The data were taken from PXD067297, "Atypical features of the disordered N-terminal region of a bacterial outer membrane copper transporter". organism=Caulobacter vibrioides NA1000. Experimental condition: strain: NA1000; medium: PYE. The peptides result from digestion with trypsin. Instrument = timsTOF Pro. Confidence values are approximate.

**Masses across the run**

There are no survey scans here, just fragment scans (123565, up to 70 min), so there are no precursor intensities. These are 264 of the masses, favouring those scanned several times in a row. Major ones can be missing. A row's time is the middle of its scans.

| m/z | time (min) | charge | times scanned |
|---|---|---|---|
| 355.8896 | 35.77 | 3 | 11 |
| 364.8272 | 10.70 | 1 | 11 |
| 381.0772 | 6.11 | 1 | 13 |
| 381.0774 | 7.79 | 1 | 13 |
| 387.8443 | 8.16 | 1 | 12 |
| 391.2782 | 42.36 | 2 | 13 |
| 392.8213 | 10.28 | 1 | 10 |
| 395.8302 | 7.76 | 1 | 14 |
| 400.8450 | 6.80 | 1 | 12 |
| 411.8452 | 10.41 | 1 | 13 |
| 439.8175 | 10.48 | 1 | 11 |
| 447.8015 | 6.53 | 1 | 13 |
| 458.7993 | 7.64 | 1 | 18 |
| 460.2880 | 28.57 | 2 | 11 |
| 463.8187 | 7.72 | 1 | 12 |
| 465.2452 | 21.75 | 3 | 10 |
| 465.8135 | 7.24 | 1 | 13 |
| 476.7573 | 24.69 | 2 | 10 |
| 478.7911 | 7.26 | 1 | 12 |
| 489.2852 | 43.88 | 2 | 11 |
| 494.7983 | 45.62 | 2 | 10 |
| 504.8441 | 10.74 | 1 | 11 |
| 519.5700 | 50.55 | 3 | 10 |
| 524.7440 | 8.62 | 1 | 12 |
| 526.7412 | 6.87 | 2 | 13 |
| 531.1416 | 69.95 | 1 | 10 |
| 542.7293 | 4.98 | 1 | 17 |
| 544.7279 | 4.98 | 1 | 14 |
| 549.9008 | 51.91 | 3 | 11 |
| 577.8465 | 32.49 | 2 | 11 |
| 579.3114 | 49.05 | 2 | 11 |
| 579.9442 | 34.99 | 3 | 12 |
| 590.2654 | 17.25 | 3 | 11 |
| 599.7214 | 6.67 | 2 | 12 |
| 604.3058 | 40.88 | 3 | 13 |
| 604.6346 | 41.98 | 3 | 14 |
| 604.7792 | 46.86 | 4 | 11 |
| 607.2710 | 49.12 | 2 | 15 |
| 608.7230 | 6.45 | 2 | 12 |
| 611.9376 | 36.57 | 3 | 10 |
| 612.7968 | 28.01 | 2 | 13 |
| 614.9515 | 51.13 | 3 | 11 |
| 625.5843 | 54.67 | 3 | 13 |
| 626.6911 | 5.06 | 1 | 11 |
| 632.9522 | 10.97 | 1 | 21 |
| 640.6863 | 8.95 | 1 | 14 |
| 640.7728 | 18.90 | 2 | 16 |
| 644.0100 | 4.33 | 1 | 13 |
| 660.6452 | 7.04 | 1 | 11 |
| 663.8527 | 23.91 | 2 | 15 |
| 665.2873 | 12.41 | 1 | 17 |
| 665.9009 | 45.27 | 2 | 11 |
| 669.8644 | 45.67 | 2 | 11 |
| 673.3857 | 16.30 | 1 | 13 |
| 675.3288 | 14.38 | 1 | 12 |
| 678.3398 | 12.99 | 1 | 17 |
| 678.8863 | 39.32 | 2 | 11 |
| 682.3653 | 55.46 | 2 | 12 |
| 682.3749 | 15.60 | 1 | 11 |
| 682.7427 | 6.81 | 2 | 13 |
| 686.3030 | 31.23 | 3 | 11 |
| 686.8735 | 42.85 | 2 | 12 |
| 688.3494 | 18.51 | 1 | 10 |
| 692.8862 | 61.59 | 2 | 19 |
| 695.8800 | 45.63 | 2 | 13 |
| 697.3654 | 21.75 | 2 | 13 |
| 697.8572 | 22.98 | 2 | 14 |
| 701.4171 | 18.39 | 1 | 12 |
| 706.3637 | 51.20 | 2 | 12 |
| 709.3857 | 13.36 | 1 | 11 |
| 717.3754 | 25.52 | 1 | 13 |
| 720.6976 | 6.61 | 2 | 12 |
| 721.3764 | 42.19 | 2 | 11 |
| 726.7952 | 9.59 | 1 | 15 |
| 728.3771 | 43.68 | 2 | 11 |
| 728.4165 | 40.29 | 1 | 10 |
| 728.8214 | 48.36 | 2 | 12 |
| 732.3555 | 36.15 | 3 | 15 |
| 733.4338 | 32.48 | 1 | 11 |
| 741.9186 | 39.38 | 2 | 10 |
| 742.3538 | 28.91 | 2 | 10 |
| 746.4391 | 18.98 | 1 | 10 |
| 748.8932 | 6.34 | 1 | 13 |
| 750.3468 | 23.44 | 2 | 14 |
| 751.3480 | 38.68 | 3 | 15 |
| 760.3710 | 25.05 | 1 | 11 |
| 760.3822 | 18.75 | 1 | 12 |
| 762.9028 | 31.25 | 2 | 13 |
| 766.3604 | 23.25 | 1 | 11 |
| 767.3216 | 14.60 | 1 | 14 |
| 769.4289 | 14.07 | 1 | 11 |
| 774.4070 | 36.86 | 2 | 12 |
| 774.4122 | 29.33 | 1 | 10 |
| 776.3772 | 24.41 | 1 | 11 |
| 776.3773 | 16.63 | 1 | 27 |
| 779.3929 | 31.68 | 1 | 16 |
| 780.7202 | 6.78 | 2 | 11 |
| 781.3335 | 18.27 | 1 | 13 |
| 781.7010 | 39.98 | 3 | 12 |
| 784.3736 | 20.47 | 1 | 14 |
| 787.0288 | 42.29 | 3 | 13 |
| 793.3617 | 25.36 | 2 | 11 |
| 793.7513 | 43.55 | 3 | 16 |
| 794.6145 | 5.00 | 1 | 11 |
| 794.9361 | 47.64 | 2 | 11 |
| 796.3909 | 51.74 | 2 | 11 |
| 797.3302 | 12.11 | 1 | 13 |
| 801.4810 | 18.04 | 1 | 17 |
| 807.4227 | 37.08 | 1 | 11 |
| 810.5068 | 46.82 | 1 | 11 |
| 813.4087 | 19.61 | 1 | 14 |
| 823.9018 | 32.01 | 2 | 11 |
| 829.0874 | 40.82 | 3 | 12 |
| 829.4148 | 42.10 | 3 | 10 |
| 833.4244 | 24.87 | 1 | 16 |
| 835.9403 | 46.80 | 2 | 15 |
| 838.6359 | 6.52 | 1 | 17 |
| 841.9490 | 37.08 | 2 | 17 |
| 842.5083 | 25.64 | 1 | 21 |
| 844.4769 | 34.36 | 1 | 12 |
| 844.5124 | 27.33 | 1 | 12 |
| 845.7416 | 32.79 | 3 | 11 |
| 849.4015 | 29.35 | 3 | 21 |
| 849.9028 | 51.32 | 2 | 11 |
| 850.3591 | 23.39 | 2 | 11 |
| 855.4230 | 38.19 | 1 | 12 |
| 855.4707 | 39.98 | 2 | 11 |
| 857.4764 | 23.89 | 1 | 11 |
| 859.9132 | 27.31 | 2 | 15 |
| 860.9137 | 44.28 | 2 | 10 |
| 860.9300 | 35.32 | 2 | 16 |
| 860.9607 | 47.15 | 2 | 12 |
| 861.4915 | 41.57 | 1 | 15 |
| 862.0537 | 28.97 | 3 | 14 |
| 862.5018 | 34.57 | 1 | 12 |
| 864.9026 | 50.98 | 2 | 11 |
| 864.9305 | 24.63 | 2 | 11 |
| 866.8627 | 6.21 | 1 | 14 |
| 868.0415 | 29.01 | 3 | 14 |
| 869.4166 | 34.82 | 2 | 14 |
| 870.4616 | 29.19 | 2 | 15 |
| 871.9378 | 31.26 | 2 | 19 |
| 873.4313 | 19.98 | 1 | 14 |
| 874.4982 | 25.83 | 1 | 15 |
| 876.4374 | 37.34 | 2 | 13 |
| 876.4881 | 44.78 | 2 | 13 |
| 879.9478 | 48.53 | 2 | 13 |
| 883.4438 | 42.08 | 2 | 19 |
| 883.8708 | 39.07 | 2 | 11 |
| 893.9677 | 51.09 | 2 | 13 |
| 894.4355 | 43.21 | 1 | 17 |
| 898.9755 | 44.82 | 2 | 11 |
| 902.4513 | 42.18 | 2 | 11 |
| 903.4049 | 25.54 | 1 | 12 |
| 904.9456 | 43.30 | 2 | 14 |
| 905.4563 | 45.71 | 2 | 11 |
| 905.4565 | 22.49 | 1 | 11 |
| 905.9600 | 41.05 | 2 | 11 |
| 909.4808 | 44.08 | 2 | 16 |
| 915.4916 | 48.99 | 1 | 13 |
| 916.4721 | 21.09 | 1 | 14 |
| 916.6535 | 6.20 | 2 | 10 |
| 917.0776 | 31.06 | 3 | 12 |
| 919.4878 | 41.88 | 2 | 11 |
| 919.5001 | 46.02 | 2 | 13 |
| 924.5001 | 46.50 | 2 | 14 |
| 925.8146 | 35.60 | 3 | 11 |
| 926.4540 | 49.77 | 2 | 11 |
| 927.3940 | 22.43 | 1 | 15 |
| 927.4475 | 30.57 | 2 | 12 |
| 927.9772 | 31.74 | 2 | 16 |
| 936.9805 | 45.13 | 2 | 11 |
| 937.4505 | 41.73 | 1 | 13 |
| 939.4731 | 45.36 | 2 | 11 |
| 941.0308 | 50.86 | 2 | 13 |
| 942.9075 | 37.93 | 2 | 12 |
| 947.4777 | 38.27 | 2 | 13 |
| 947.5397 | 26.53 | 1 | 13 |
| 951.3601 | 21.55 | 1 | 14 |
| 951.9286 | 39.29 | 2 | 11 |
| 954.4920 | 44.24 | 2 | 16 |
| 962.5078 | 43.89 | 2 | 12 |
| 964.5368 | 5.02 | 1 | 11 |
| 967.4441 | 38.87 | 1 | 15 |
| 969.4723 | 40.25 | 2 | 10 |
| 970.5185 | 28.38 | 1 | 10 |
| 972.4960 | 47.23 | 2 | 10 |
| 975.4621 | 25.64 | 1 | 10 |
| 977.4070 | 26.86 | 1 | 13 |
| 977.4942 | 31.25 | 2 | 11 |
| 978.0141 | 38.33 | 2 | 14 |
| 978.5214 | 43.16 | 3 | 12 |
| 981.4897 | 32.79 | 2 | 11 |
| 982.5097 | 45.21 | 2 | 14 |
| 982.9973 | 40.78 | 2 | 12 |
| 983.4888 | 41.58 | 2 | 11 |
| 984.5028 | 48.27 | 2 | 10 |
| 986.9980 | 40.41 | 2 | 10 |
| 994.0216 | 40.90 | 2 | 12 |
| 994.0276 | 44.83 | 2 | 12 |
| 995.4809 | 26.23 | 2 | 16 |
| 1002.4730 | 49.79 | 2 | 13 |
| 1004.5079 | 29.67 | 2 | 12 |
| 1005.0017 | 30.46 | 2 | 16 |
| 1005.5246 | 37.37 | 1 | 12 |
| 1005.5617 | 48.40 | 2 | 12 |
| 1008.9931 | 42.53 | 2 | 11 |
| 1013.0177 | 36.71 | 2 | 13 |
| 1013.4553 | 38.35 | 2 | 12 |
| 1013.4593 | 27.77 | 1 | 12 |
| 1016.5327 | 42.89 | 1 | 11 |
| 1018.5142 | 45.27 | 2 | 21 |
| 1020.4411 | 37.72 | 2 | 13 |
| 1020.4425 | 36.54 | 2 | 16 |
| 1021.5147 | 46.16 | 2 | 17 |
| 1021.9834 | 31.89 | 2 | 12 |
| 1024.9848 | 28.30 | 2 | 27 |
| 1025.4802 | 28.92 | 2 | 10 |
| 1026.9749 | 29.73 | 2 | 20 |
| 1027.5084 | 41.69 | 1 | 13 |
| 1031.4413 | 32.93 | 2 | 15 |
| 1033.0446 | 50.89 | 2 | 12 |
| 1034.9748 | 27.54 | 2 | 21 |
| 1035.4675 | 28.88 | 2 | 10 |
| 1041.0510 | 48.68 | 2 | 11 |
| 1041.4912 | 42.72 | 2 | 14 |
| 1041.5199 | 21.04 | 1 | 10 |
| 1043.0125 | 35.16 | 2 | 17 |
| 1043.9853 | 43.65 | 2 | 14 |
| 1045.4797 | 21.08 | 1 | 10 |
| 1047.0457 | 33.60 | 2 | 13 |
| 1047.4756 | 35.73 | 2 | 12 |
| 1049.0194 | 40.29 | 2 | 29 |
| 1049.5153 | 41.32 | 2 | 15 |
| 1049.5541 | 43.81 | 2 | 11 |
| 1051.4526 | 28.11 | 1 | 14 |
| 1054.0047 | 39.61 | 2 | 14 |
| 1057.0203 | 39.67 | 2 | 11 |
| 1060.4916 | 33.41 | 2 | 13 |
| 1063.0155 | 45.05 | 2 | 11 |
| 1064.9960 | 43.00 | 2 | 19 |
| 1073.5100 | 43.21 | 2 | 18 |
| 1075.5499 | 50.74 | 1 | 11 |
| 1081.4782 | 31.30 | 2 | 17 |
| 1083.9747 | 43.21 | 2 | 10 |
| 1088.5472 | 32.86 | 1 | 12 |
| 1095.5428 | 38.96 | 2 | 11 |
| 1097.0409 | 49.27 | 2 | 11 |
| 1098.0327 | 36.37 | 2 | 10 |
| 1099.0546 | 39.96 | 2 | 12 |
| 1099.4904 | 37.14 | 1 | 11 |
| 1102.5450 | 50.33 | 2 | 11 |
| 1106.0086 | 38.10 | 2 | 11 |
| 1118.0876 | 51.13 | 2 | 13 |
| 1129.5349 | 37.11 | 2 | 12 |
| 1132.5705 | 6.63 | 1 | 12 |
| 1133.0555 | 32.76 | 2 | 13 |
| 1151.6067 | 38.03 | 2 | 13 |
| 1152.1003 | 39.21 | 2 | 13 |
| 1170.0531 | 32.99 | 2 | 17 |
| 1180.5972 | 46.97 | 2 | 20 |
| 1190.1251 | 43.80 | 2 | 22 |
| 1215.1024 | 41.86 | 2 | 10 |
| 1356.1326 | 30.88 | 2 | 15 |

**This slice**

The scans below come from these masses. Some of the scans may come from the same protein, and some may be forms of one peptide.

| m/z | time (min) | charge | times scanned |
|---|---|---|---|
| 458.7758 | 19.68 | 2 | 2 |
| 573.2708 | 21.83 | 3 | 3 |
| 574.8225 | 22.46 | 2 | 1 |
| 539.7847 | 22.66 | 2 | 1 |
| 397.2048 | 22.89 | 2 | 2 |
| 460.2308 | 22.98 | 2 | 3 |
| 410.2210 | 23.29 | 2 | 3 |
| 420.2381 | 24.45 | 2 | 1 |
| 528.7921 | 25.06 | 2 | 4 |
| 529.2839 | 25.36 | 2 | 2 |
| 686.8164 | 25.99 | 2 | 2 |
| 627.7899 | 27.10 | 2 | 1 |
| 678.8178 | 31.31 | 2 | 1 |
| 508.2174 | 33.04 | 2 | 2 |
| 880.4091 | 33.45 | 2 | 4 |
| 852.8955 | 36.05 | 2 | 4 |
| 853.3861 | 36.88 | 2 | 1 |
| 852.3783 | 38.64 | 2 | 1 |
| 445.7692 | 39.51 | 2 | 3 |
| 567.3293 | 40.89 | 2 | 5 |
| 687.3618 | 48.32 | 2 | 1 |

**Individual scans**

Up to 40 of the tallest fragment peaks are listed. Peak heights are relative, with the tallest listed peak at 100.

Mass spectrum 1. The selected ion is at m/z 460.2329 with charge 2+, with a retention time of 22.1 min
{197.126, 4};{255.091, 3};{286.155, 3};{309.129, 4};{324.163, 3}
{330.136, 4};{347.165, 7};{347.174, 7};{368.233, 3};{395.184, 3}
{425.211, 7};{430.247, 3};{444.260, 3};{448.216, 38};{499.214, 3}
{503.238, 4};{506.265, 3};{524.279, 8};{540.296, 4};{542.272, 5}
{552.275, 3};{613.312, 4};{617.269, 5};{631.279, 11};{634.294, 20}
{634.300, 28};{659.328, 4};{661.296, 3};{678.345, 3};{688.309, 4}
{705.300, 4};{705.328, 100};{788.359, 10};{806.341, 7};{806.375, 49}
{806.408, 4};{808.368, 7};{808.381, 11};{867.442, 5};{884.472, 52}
Proposed peptide: ITAWTGDR (0.99)
Fragment annotation: y6 705.328, y7 806.375, y4 448.216, y5 634.294, y7-H2O 788.359, y3 347.165, y5-NH3 617.269, y6-NH3 688.309, y3-NH3 330.136, b2-H2O 197.126, y7-NH3(2+) 395.184

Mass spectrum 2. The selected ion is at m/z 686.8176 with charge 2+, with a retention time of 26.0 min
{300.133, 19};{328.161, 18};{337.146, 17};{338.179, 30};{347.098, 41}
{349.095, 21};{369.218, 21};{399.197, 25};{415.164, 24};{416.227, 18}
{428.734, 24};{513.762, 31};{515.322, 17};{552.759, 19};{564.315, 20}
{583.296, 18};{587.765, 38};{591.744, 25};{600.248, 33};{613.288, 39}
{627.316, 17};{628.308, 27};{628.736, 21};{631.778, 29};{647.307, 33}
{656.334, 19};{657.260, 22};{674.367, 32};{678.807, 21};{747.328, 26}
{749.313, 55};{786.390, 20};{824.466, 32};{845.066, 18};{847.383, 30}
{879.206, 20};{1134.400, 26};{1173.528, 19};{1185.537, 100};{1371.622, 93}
Proposed peptide: AQAQQVFDM[+15.9949]YR (0.55); another sequence or form (0.45)
Fragment annotation: y4 600.248, y2 338.179, y5 747.328, b4 399.197, y9 1173.528

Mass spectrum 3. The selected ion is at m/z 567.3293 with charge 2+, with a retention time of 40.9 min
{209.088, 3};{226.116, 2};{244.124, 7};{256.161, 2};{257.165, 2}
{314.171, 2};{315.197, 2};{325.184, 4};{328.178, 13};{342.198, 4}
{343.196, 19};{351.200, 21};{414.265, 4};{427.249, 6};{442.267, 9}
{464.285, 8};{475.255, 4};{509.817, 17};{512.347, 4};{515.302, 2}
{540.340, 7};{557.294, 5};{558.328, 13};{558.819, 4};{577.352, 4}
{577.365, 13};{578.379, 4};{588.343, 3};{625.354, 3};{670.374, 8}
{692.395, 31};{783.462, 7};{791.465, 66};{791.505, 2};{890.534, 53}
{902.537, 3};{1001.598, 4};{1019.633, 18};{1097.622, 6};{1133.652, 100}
Proposed peptide: DKVVDLIFGK (0.99)
Fragment annotation: precursor 1133.652, y7 791.465, y8 890.534, y6 692.395, y3 351.200, b3 343.196, y9(2+) 509.817, precursor-H2O(2+) 558.328, y5 577.365, b4 442.267, b6 670.374, y4 464.285, b7 783.462, b5 557.294, b3-H2O 325.184, y9-NH3 1001.598, precursor-NH3(2+) 558.819, b2-H2O 226.116, internal-VVD 314.171

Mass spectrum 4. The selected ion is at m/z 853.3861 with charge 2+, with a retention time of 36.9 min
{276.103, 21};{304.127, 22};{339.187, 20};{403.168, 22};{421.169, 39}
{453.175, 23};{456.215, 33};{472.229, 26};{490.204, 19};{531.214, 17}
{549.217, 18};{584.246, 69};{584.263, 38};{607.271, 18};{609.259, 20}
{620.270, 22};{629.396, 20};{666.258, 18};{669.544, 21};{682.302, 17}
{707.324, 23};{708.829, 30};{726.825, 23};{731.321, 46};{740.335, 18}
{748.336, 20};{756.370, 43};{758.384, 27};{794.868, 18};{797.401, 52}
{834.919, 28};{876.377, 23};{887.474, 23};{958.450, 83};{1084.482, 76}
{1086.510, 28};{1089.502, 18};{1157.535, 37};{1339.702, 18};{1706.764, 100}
Proposed peptide: Q[+0.9840]YGAQAQQVFDMYR (0.95)
Fragment annotation: y7 958.450, y4 584.246, y5 731.321, b4 421.169, y9 1157.535, y8 1086.510, y12(2+) 707.324, b8 876.377, b6 620.270, b4-H2O 403.168, b7 748.336, b5-H2O 531.214

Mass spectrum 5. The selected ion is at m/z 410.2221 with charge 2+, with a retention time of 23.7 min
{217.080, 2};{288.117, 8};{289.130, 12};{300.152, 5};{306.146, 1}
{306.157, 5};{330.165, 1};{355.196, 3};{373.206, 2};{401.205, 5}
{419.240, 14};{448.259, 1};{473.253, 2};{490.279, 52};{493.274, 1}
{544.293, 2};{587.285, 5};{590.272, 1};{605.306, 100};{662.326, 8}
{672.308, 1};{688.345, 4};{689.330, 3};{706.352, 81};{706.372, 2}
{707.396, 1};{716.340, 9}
Proposed peptide: LTDAIMR (0.99)
Fragment annotation: y5 605.306, y6 706.352, y4 490.279, y3 419.240, y2-NH3 289.130, internal-TDA 288.117, b4 401.205, internal-DAI 300.152, y2 306.157, y6-H2O 688.345, y6-NH3 689.330, internal-TD 217.080, y4-NH3 473.253, a4 373.206, b3 330.165

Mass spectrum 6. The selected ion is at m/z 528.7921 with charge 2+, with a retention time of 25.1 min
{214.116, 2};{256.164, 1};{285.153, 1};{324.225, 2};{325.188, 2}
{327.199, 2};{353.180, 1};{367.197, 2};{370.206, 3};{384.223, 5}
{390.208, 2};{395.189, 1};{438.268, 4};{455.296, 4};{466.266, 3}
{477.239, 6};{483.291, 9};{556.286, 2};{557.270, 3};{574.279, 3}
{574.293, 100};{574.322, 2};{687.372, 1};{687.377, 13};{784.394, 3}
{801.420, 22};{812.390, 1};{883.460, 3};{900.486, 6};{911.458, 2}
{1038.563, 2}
Proposed peptide: GVVNLPSGTGR (0.99)
Fragment annotation: y6 574.293, y8 801.420, y7 687.377, b5 483.291, y5 477.239, y9 900.486, a5 455.296, b4 370.206, y9-NH3 883.460, b5-NH3 466.266, y6-NH3 557.270, y8-NH3 784.394, internal-VNL 327.199, internal-NLP 325.188, y4 390.208, internal-VN 214.116, y6-H2O 556.286, b3 256.164, b4-NH3 353.180

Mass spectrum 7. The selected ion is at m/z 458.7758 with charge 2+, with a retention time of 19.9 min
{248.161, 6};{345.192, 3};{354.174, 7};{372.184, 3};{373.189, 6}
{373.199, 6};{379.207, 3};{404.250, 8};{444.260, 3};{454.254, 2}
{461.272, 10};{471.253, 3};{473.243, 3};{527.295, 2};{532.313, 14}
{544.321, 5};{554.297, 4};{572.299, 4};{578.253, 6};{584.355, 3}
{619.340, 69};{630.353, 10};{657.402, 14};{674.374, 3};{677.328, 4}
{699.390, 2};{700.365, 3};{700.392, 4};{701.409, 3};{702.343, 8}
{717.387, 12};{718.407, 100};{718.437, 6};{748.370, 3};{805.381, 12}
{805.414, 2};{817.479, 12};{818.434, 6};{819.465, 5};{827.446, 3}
Proposed peptide: VVVSAGGVTK (0.99)
Fragment annotation: y8 718.407, y7 619.340, y6 532.313, y9 817.479, y5 461.272, y4 404.250, y2 248.161, y8-H2O 700.392

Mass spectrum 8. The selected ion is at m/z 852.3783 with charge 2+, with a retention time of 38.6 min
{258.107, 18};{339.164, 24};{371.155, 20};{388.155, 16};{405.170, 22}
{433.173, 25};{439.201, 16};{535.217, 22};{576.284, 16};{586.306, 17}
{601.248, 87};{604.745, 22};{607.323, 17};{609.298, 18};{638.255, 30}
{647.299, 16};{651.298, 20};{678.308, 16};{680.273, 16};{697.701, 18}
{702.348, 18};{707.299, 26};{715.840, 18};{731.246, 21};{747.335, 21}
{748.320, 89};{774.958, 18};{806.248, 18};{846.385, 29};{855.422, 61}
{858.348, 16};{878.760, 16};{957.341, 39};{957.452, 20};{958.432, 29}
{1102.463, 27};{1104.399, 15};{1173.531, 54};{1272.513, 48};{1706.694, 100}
Proposed peptide: [-17.0265]-QYGAQAQQVFDM[+15.9949]YR (0.90)
Fragment annotation: y9 1173.531, y6 846.385, y10(2+) 651.298, b9 957.452, y11-NH3(2+) 678.308

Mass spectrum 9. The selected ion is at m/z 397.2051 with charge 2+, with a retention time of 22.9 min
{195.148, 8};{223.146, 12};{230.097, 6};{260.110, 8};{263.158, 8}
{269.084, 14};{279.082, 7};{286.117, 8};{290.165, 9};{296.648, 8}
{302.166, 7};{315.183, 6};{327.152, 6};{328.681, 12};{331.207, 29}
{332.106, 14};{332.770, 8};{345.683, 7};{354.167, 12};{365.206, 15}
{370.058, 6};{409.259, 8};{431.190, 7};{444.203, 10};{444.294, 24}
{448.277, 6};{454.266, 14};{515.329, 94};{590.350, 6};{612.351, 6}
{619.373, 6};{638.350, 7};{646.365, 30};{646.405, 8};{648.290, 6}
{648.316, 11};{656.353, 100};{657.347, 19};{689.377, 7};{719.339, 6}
Proposed peptide: M[+15.9949]MALVGR (0.95)
Fragment annotation: y5 515.329, y6 646.365, y3 331.207, y4 444.294, precursor-CH4SO(2+) 365.206, b3-H2O 332.106, b2 279.082

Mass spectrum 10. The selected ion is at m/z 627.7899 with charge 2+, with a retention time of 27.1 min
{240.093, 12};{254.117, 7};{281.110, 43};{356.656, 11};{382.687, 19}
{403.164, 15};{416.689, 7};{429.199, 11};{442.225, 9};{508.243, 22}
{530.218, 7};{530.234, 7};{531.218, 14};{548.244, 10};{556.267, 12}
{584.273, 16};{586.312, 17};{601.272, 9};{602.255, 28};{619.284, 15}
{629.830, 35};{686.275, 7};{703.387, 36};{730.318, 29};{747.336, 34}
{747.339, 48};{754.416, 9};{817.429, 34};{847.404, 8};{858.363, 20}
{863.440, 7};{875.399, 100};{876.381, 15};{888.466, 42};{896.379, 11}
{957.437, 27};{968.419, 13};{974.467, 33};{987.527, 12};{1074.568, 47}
Proposed peptide: QYGAQAQQVFD (0.99)
Fragment annotation: b8 875.399, b7 747.339, y2 281.110, b9 974.467, b7-NH3 730.318, b6-NH3 602.255, b9-NH3 957.437, y4 508.243, b8-NH3 858.363, b6 619.284, b4-NH3 403.164, b5-NH3 531.218, b5 548.244, b6-H2O 601.272, a8 847.404, b5-H2O 530.234

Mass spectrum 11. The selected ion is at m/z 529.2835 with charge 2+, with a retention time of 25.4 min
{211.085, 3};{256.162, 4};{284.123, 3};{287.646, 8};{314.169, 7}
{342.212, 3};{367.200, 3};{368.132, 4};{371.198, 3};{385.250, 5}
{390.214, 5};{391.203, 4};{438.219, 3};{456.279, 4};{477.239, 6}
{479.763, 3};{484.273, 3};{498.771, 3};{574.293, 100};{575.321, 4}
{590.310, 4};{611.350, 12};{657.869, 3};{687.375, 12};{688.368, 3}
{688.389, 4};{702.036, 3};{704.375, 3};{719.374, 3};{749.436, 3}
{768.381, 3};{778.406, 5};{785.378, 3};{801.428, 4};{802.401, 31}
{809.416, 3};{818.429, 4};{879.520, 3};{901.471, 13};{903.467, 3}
Against scan 6, the neutral mass is about 0.98 Da heavier. The peaks in common include that scan's b3, y4, y5, y6 and y7. Shifted by that mass: that scan's b4 to 371.198, b5 to 484.273, y8 to 802.401, y9 to 901.471.
Proposed peptide: GVVN[+0.9840]LPSGTGR (0.99)
Fragment annotation: y6 574.293, y8 802.401, y9 901.471, y7 687.375, y6(2+) 287.646, internal-VVN[+0.9840] 314.169, y5 477.239, y4 390.214, b3 256.162, a5 456.279, b4 371.198, y8-NH3 785.378, b5 484.273

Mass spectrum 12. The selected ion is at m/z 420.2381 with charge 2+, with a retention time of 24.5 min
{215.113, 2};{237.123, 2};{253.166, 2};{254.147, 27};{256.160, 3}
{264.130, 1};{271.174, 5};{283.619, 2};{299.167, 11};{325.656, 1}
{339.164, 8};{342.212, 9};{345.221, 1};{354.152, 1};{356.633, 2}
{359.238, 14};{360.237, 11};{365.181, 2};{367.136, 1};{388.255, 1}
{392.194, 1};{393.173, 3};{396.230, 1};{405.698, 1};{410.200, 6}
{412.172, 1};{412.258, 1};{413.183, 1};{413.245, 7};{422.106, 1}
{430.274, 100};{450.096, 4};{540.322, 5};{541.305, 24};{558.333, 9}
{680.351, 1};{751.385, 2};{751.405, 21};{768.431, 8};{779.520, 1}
Proposed peptide: AD[-18.0106]LQAALR (0.90)
Fragment annotation: y4 430.274, a3 254.147, y5-NH3 541.305, y7-NH3 751.405, y3 359.238, y3-NH3 342.212, y5 558.333, y7 768.431, internal-D[-18.0106]LQ 339.164, y4-NH3 413.245, b4 410.200, y2-NH3 271.174, b4-NH3 393.173, b4-H2O 392.194, b3-H2O 264.130

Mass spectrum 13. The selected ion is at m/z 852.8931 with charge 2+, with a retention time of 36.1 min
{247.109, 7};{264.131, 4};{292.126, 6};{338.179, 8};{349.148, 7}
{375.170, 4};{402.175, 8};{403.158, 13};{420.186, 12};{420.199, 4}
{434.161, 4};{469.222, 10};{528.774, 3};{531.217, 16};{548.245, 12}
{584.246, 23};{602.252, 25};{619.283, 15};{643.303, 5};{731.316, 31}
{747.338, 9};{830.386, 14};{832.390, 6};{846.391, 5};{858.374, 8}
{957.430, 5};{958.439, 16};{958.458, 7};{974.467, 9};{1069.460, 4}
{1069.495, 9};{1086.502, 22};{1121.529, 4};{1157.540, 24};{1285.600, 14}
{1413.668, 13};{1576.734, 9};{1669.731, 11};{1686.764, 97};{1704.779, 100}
Relative to scan 4, the neutral mass is about 0.99 Da lighter. Shared peaks include that scan's y4, y5, y7, y8 and y9. Shifted by that mass: that scan's b4 to 420.186, b6 to 619.283, b7 to 747.338.
Proposed peptide: QYGAQAQQVFDMYR (0.99)
Fragment annotation: precursor 1704.779, y5 731.316, b6-NH3 602.252, y9 1157.540, y4 584.246, y8 1086.502, b5-NH3 531.217, y7 958.439, b6 619.283, y6 830.386, y10 1285.600, b4-NH3 403.158, y12 1413.668, b4 420.186, b5 548.245, y3 469.222, b7 747.338, y13 1576.734, b9 974.467, y2 338.179, b4-H2O 402.175, b8-NH3 858.374, b3 349.148, b2 292.126, y10(2+) 643.303, b9-NH3 957.430, a2 264.131, b10 1121.529, y8-NH3 1069.460

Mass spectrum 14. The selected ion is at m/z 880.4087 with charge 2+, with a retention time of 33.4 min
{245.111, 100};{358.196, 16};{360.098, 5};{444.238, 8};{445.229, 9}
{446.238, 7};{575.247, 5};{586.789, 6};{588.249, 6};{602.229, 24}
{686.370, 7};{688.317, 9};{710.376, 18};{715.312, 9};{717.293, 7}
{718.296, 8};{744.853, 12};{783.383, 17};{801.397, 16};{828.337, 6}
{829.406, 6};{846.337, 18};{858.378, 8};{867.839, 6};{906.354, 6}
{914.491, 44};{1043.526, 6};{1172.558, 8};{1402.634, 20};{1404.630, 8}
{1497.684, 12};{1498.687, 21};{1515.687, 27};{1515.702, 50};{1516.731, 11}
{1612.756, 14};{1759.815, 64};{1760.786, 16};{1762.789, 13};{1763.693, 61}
Proposed peptide: EVSKDELLEEDDLPE (0.99)
Fragment annotation: y2 245.111, precursor 1759.815, b13 1515.702, b8 914.491, b13-NH3 1498.687, b12 1402.634, y7 846.337, b7-H2O 783.383, y3 358.196, b7 801.397, b14 1612.756, b13-H2O 1497.684, b6 688.317, b10 1172.558, b4 444.238, y6 717.293, b9 1043.526, y5 588.249, y7-H2O 828.337, b10(2+) 586.789

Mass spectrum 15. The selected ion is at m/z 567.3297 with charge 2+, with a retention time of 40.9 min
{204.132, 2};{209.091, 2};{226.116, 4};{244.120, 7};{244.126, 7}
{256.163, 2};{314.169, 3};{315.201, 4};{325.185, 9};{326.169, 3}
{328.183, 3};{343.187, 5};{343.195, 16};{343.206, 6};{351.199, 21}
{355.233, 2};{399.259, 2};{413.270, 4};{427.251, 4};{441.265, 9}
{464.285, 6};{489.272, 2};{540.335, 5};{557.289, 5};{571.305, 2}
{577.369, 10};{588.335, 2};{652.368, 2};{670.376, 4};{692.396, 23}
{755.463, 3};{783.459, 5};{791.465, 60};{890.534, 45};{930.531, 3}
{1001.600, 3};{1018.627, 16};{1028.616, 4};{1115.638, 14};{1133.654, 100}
The same precursor as scan 3 and at about the same time. Shared peaks include scan 3's b6, b7, y3, y4, y5, y6, y7 and y8.
Proposed peptide: DKVVDLIFGK (0.99)
Fragment annotation: precursor 1133.654, y7 791.465, y8 890.534, y6 692.396, y3 351.199, y9 1018.627, b3 343.195, y5 577.369, b3-H2O 325.185, b2 244.126, y4 464.285, b7 783.459, b5 557.289, a3 315.201, internal-VVDL 427.251, b6 670.376, b2-H2O 226.116, b3-NH3 326.169, y9-NH3 1001.600, internal-VDL 328.183, a7 755.463, b8 930.531, internal-VVD 314.169, internal-DLIF 489.272, y2 204.132, b6-H2O 652.368

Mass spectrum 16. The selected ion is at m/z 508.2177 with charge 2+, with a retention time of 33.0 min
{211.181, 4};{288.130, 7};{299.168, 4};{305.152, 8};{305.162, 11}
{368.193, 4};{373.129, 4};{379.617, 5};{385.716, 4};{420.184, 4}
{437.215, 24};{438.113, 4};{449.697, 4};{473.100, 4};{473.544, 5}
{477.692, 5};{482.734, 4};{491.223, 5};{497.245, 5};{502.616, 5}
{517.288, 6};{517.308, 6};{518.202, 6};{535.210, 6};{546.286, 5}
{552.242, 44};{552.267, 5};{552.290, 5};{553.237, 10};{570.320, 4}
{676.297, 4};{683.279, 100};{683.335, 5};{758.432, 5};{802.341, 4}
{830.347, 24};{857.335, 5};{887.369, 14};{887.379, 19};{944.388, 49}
Proposed peptide: AGGFMDFDR (0.99)
Fragment annotation: y5 683.279, y8 944.388, y4 552.242, y3 437.215, y6 830.347, y7 887.369, y4-NH3 535.210, y3-NH3 420.184

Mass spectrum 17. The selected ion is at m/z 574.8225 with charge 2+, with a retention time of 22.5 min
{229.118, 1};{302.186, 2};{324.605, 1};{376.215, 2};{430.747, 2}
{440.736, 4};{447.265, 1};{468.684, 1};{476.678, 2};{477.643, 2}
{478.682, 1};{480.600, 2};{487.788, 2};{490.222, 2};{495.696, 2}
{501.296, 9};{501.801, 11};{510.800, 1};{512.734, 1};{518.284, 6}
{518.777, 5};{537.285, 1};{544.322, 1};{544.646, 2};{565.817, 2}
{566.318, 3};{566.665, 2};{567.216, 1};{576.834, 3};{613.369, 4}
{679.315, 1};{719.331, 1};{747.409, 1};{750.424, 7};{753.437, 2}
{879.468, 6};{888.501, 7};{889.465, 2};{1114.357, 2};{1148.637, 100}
Proposed peptide: unidentified

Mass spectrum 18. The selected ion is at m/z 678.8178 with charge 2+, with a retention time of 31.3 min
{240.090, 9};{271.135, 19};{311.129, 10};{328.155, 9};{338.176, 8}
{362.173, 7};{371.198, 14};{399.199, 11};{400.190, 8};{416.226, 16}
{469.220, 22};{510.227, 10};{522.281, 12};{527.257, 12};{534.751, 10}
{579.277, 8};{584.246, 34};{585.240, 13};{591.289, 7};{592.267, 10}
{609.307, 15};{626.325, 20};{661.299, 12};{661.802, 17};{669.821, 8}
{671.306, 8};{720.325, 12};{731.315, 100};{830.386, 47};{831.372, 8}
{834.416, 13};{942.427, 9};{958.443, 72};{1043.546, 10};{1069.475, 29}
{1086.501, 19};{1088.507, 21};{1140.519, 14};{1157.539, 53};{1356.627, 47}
Against scan 13, this peptide measures about 348.15 Da lighter. The peaks in common include that scan's y2, y3, y4, y5, y6, y7, y8 and y9. Shifted by that mass: that scan's b6 to 271.135 (b3 here), b9 to 626.325 (b6 here).
Proposed peptide: AQAQQVFDMYR (0.99)
Fragment annotation: y5 731.315, y7 958.443, y9 1157.539, y6 830.386, precursor 1356.627, y4 584.246, y8-NH3 1069.475, y3 469.220, b6 626.325, b3 271.135, y8 1086.501, b6-NH3 609.307, y9-NH3 1140.519, b5 527.257, b4 399.199, b5-NH3 510.227, y8-H2O(2+) 534.751, y9(2+) 579.277, y2 338.176, precursor-H2O(2+) 669.821, internal-VFD 362.173

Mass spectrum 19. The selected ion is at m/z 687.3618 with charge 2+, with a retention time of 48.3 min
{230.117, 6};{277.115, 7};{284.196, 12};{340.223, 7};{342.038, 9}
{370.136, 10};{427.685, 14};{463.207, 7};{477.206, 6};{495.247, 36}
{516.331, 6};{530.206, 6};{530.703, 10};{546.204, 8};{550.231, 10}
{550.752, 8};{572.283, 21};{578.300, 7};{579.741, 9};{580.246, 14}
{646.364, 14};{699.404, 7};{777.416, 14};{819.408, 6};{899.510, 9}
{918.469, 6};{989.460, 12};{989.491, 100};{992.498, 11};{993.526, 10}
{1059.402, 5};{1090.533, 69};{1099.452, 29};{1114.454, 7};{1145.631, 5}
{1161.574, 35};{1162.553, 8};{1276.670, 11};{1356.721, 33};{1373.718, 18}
Proposed peptide: VIATPDMMALVGR (0.90)
Fragment annotation: y9 989.491, y10 1090.533, y9(2+) 495.247, y11 1161.574, y11-H2O(2+) 572.283, precursor 1373.718, y6 646.364, y7 777.416, b3 284.196, internal-PDMMA 546.204

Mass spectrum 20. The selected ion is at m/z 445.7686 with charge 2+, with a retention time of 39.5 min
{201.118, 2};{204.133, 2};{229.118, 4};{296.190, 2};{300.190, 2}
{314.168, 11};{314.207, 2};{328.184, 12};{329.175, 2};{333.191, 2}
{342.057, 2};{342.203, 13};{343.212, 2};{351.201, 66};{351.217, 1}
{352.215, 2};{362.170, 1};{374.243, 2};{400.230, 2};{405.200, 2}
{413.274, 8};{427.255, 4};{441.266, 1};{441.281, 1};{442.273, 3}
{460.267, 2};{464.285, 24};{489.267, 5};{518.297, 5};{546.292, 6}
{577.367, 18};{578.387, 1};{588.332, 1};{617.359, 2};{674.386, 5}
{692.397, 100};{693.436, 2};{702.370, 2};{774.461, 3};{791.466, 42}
Relative to scan 3, the neutral mass is about 243.12 Da lighter. Recurring here: scan 3's y3, y4, y5, y6 and y7. Shifted by that mass: scan 3's b5 to 314.168 (b3 here), b6 to 427.255 (b4 here).
Proposed peptide: VVDLIFGK (0.99)
Fragment annotation: y6 692.397, y3 351.201, y7 791.466, y4 464.285, y5 577.367, internal-DLI 342.203, internal-VDL 328.184, b3 314.168, internal-DLIF 489.267, y6-H2O 674.386, internal-DL 229.118, b4 427.255, y3-H2O 333.191, y2 204.133, internal-LIF 374.243, internal-VDLI 441.266

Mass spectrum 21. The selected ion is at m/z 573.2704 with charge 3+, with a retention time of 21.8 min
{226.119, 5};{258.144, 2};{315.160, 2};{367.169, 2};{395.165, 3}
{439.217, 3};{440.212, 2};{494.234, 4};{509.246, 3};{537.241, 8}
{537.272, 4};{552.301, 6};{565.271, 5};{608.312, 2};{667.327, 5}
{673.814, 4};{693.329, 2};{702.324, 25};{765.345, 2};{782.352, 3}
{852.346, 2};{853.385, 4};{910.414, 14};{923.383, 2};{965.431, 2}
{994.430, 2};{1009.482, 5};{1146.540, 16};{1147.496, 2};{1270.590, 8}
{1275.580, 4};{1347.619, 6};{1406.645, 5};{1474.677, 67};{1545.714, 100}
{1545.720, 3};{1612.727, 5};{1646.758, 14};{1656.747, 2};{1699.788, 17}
Proposed peptide: ATAAGAEHVGADDLYEK (0.99)
Fragment annotation: y14 1474.677, y13(2+) 702.324, y10 1146.540, y8 910.414, y16 1646.758, y4 552.301, y9 1009.482, y5 667.327, b3-H2O 226.119, y11 1275.580, y12(2+) 673.814, y7 853.385, internal-GAEH 395.165, y3 439.217, y6 782.352, y15 1545.720, b4 315.160, y2-H2O 258.144

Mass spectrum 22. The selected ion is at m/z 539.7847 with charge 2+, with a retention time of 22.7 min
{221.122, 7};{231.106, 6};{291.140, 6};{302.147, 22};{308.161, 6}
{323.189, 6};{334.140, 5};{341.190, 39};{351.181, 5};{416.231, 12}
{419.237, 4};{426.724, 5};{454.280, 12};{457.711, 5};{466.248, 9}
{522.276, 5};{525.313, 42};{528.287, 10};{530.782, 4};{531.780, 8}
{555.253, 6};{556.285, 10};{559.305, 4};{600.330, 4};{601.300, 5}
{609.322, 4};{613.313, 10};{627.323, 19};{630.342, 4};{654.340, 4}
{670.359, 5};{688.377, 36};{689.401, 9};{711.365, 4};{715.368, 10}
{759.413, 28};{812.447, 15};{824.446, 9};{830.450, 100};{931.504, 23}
Proposed peptide: FTAAYALHGK (0.99)
Fragment annotation: y8 830.450, y5 525.313, y3 341.190, y6 688.377, y7 759.413, y9 931.504, b3-H2O 302.147, y4 454.280, y9(2+) 466.248, precursor-H2O(2+) 530.782

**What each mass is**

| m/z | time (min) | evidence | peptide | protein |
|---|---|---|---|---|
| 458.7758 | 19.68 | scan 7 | VVVSAGGVTK | Periplasmic protein (A0A0H3C5S3) |
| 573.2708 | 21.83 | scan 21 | ATAAGAEHVGADDLYEK | rplA |
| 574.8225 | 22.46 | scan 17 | unassigned | - |
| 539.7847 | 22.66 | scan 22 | FTAAYALHGK | Periplasmic protein (A0A0H3C5S3) |
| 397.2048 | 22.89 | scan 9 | M[+15.9949]MALVGR | rplA |
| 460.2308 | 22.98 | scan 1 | ITAWTGDR | rplA |
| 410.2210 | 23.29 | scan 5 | LTDAIMR | tig |
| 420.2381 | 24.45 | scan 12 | AD[-18.0106]LQAALR | tig |
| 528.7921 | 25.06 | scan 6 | GVVNLPSGTGR | rplA |
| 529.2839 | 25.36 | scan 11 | GVVN[+0.9840]LPSGTGR | rplA |
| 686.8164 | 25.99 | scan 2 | AQAQQVFDM[+15.9949]YR (uncertain) | tig, if the peptide is right |
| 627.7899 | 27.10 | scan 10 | QYGAQAQQVFD | tig |
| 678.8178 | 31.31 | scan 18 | AQAQQVFDMYR | tig |
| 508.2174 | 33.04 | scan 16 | AGGFMDFDR | rplA |
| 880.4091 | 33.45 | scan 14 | EVSKDELLEEDDLPE | tig |
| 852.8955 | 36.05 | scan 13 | QYGAQAQQVFDMYR | tig |
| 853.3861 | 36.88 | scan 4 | Q[+0.9840]YGAQAQQVFDMYR | tig |
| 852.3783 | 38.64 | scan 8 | [-17.0265]-QYGAQAQQVFDM[+15.9949]YR | tig |
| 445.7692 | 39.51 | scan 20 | VVDLIFGK | tig |
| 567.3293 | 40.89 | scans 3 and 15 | DKVVDLIFGK | tig |
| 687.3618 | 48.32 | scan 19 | VIATPDMMALVGR | rplA |

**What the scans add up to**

- Scans 1, 6, 9, 11, 16, 19 and 21: 6 peptides of Large ribosomal subunit protein uL1 (rplA, B8H0P3). These scans cover residues 8-15, 59-69, 85-101 and 103-124 of its 229 residues.
- Scans 3, 4, 5, 8, 10, 12, 13, 14, 15, 18 and 20: 8 peptides of Trigger factor (tig, B8GX17). These scans cover residues 379-385, 389-402, 405-412, 418-427 and 434-448 of its 452 residues. Scan 2 may belong here too.
- Scans 7 and 22: 2 peptides of Periplasmic protein (CCNA_00023, A0A0H3C5S3). These scans cover residues 47-56 and 58-67 of its 110 residues.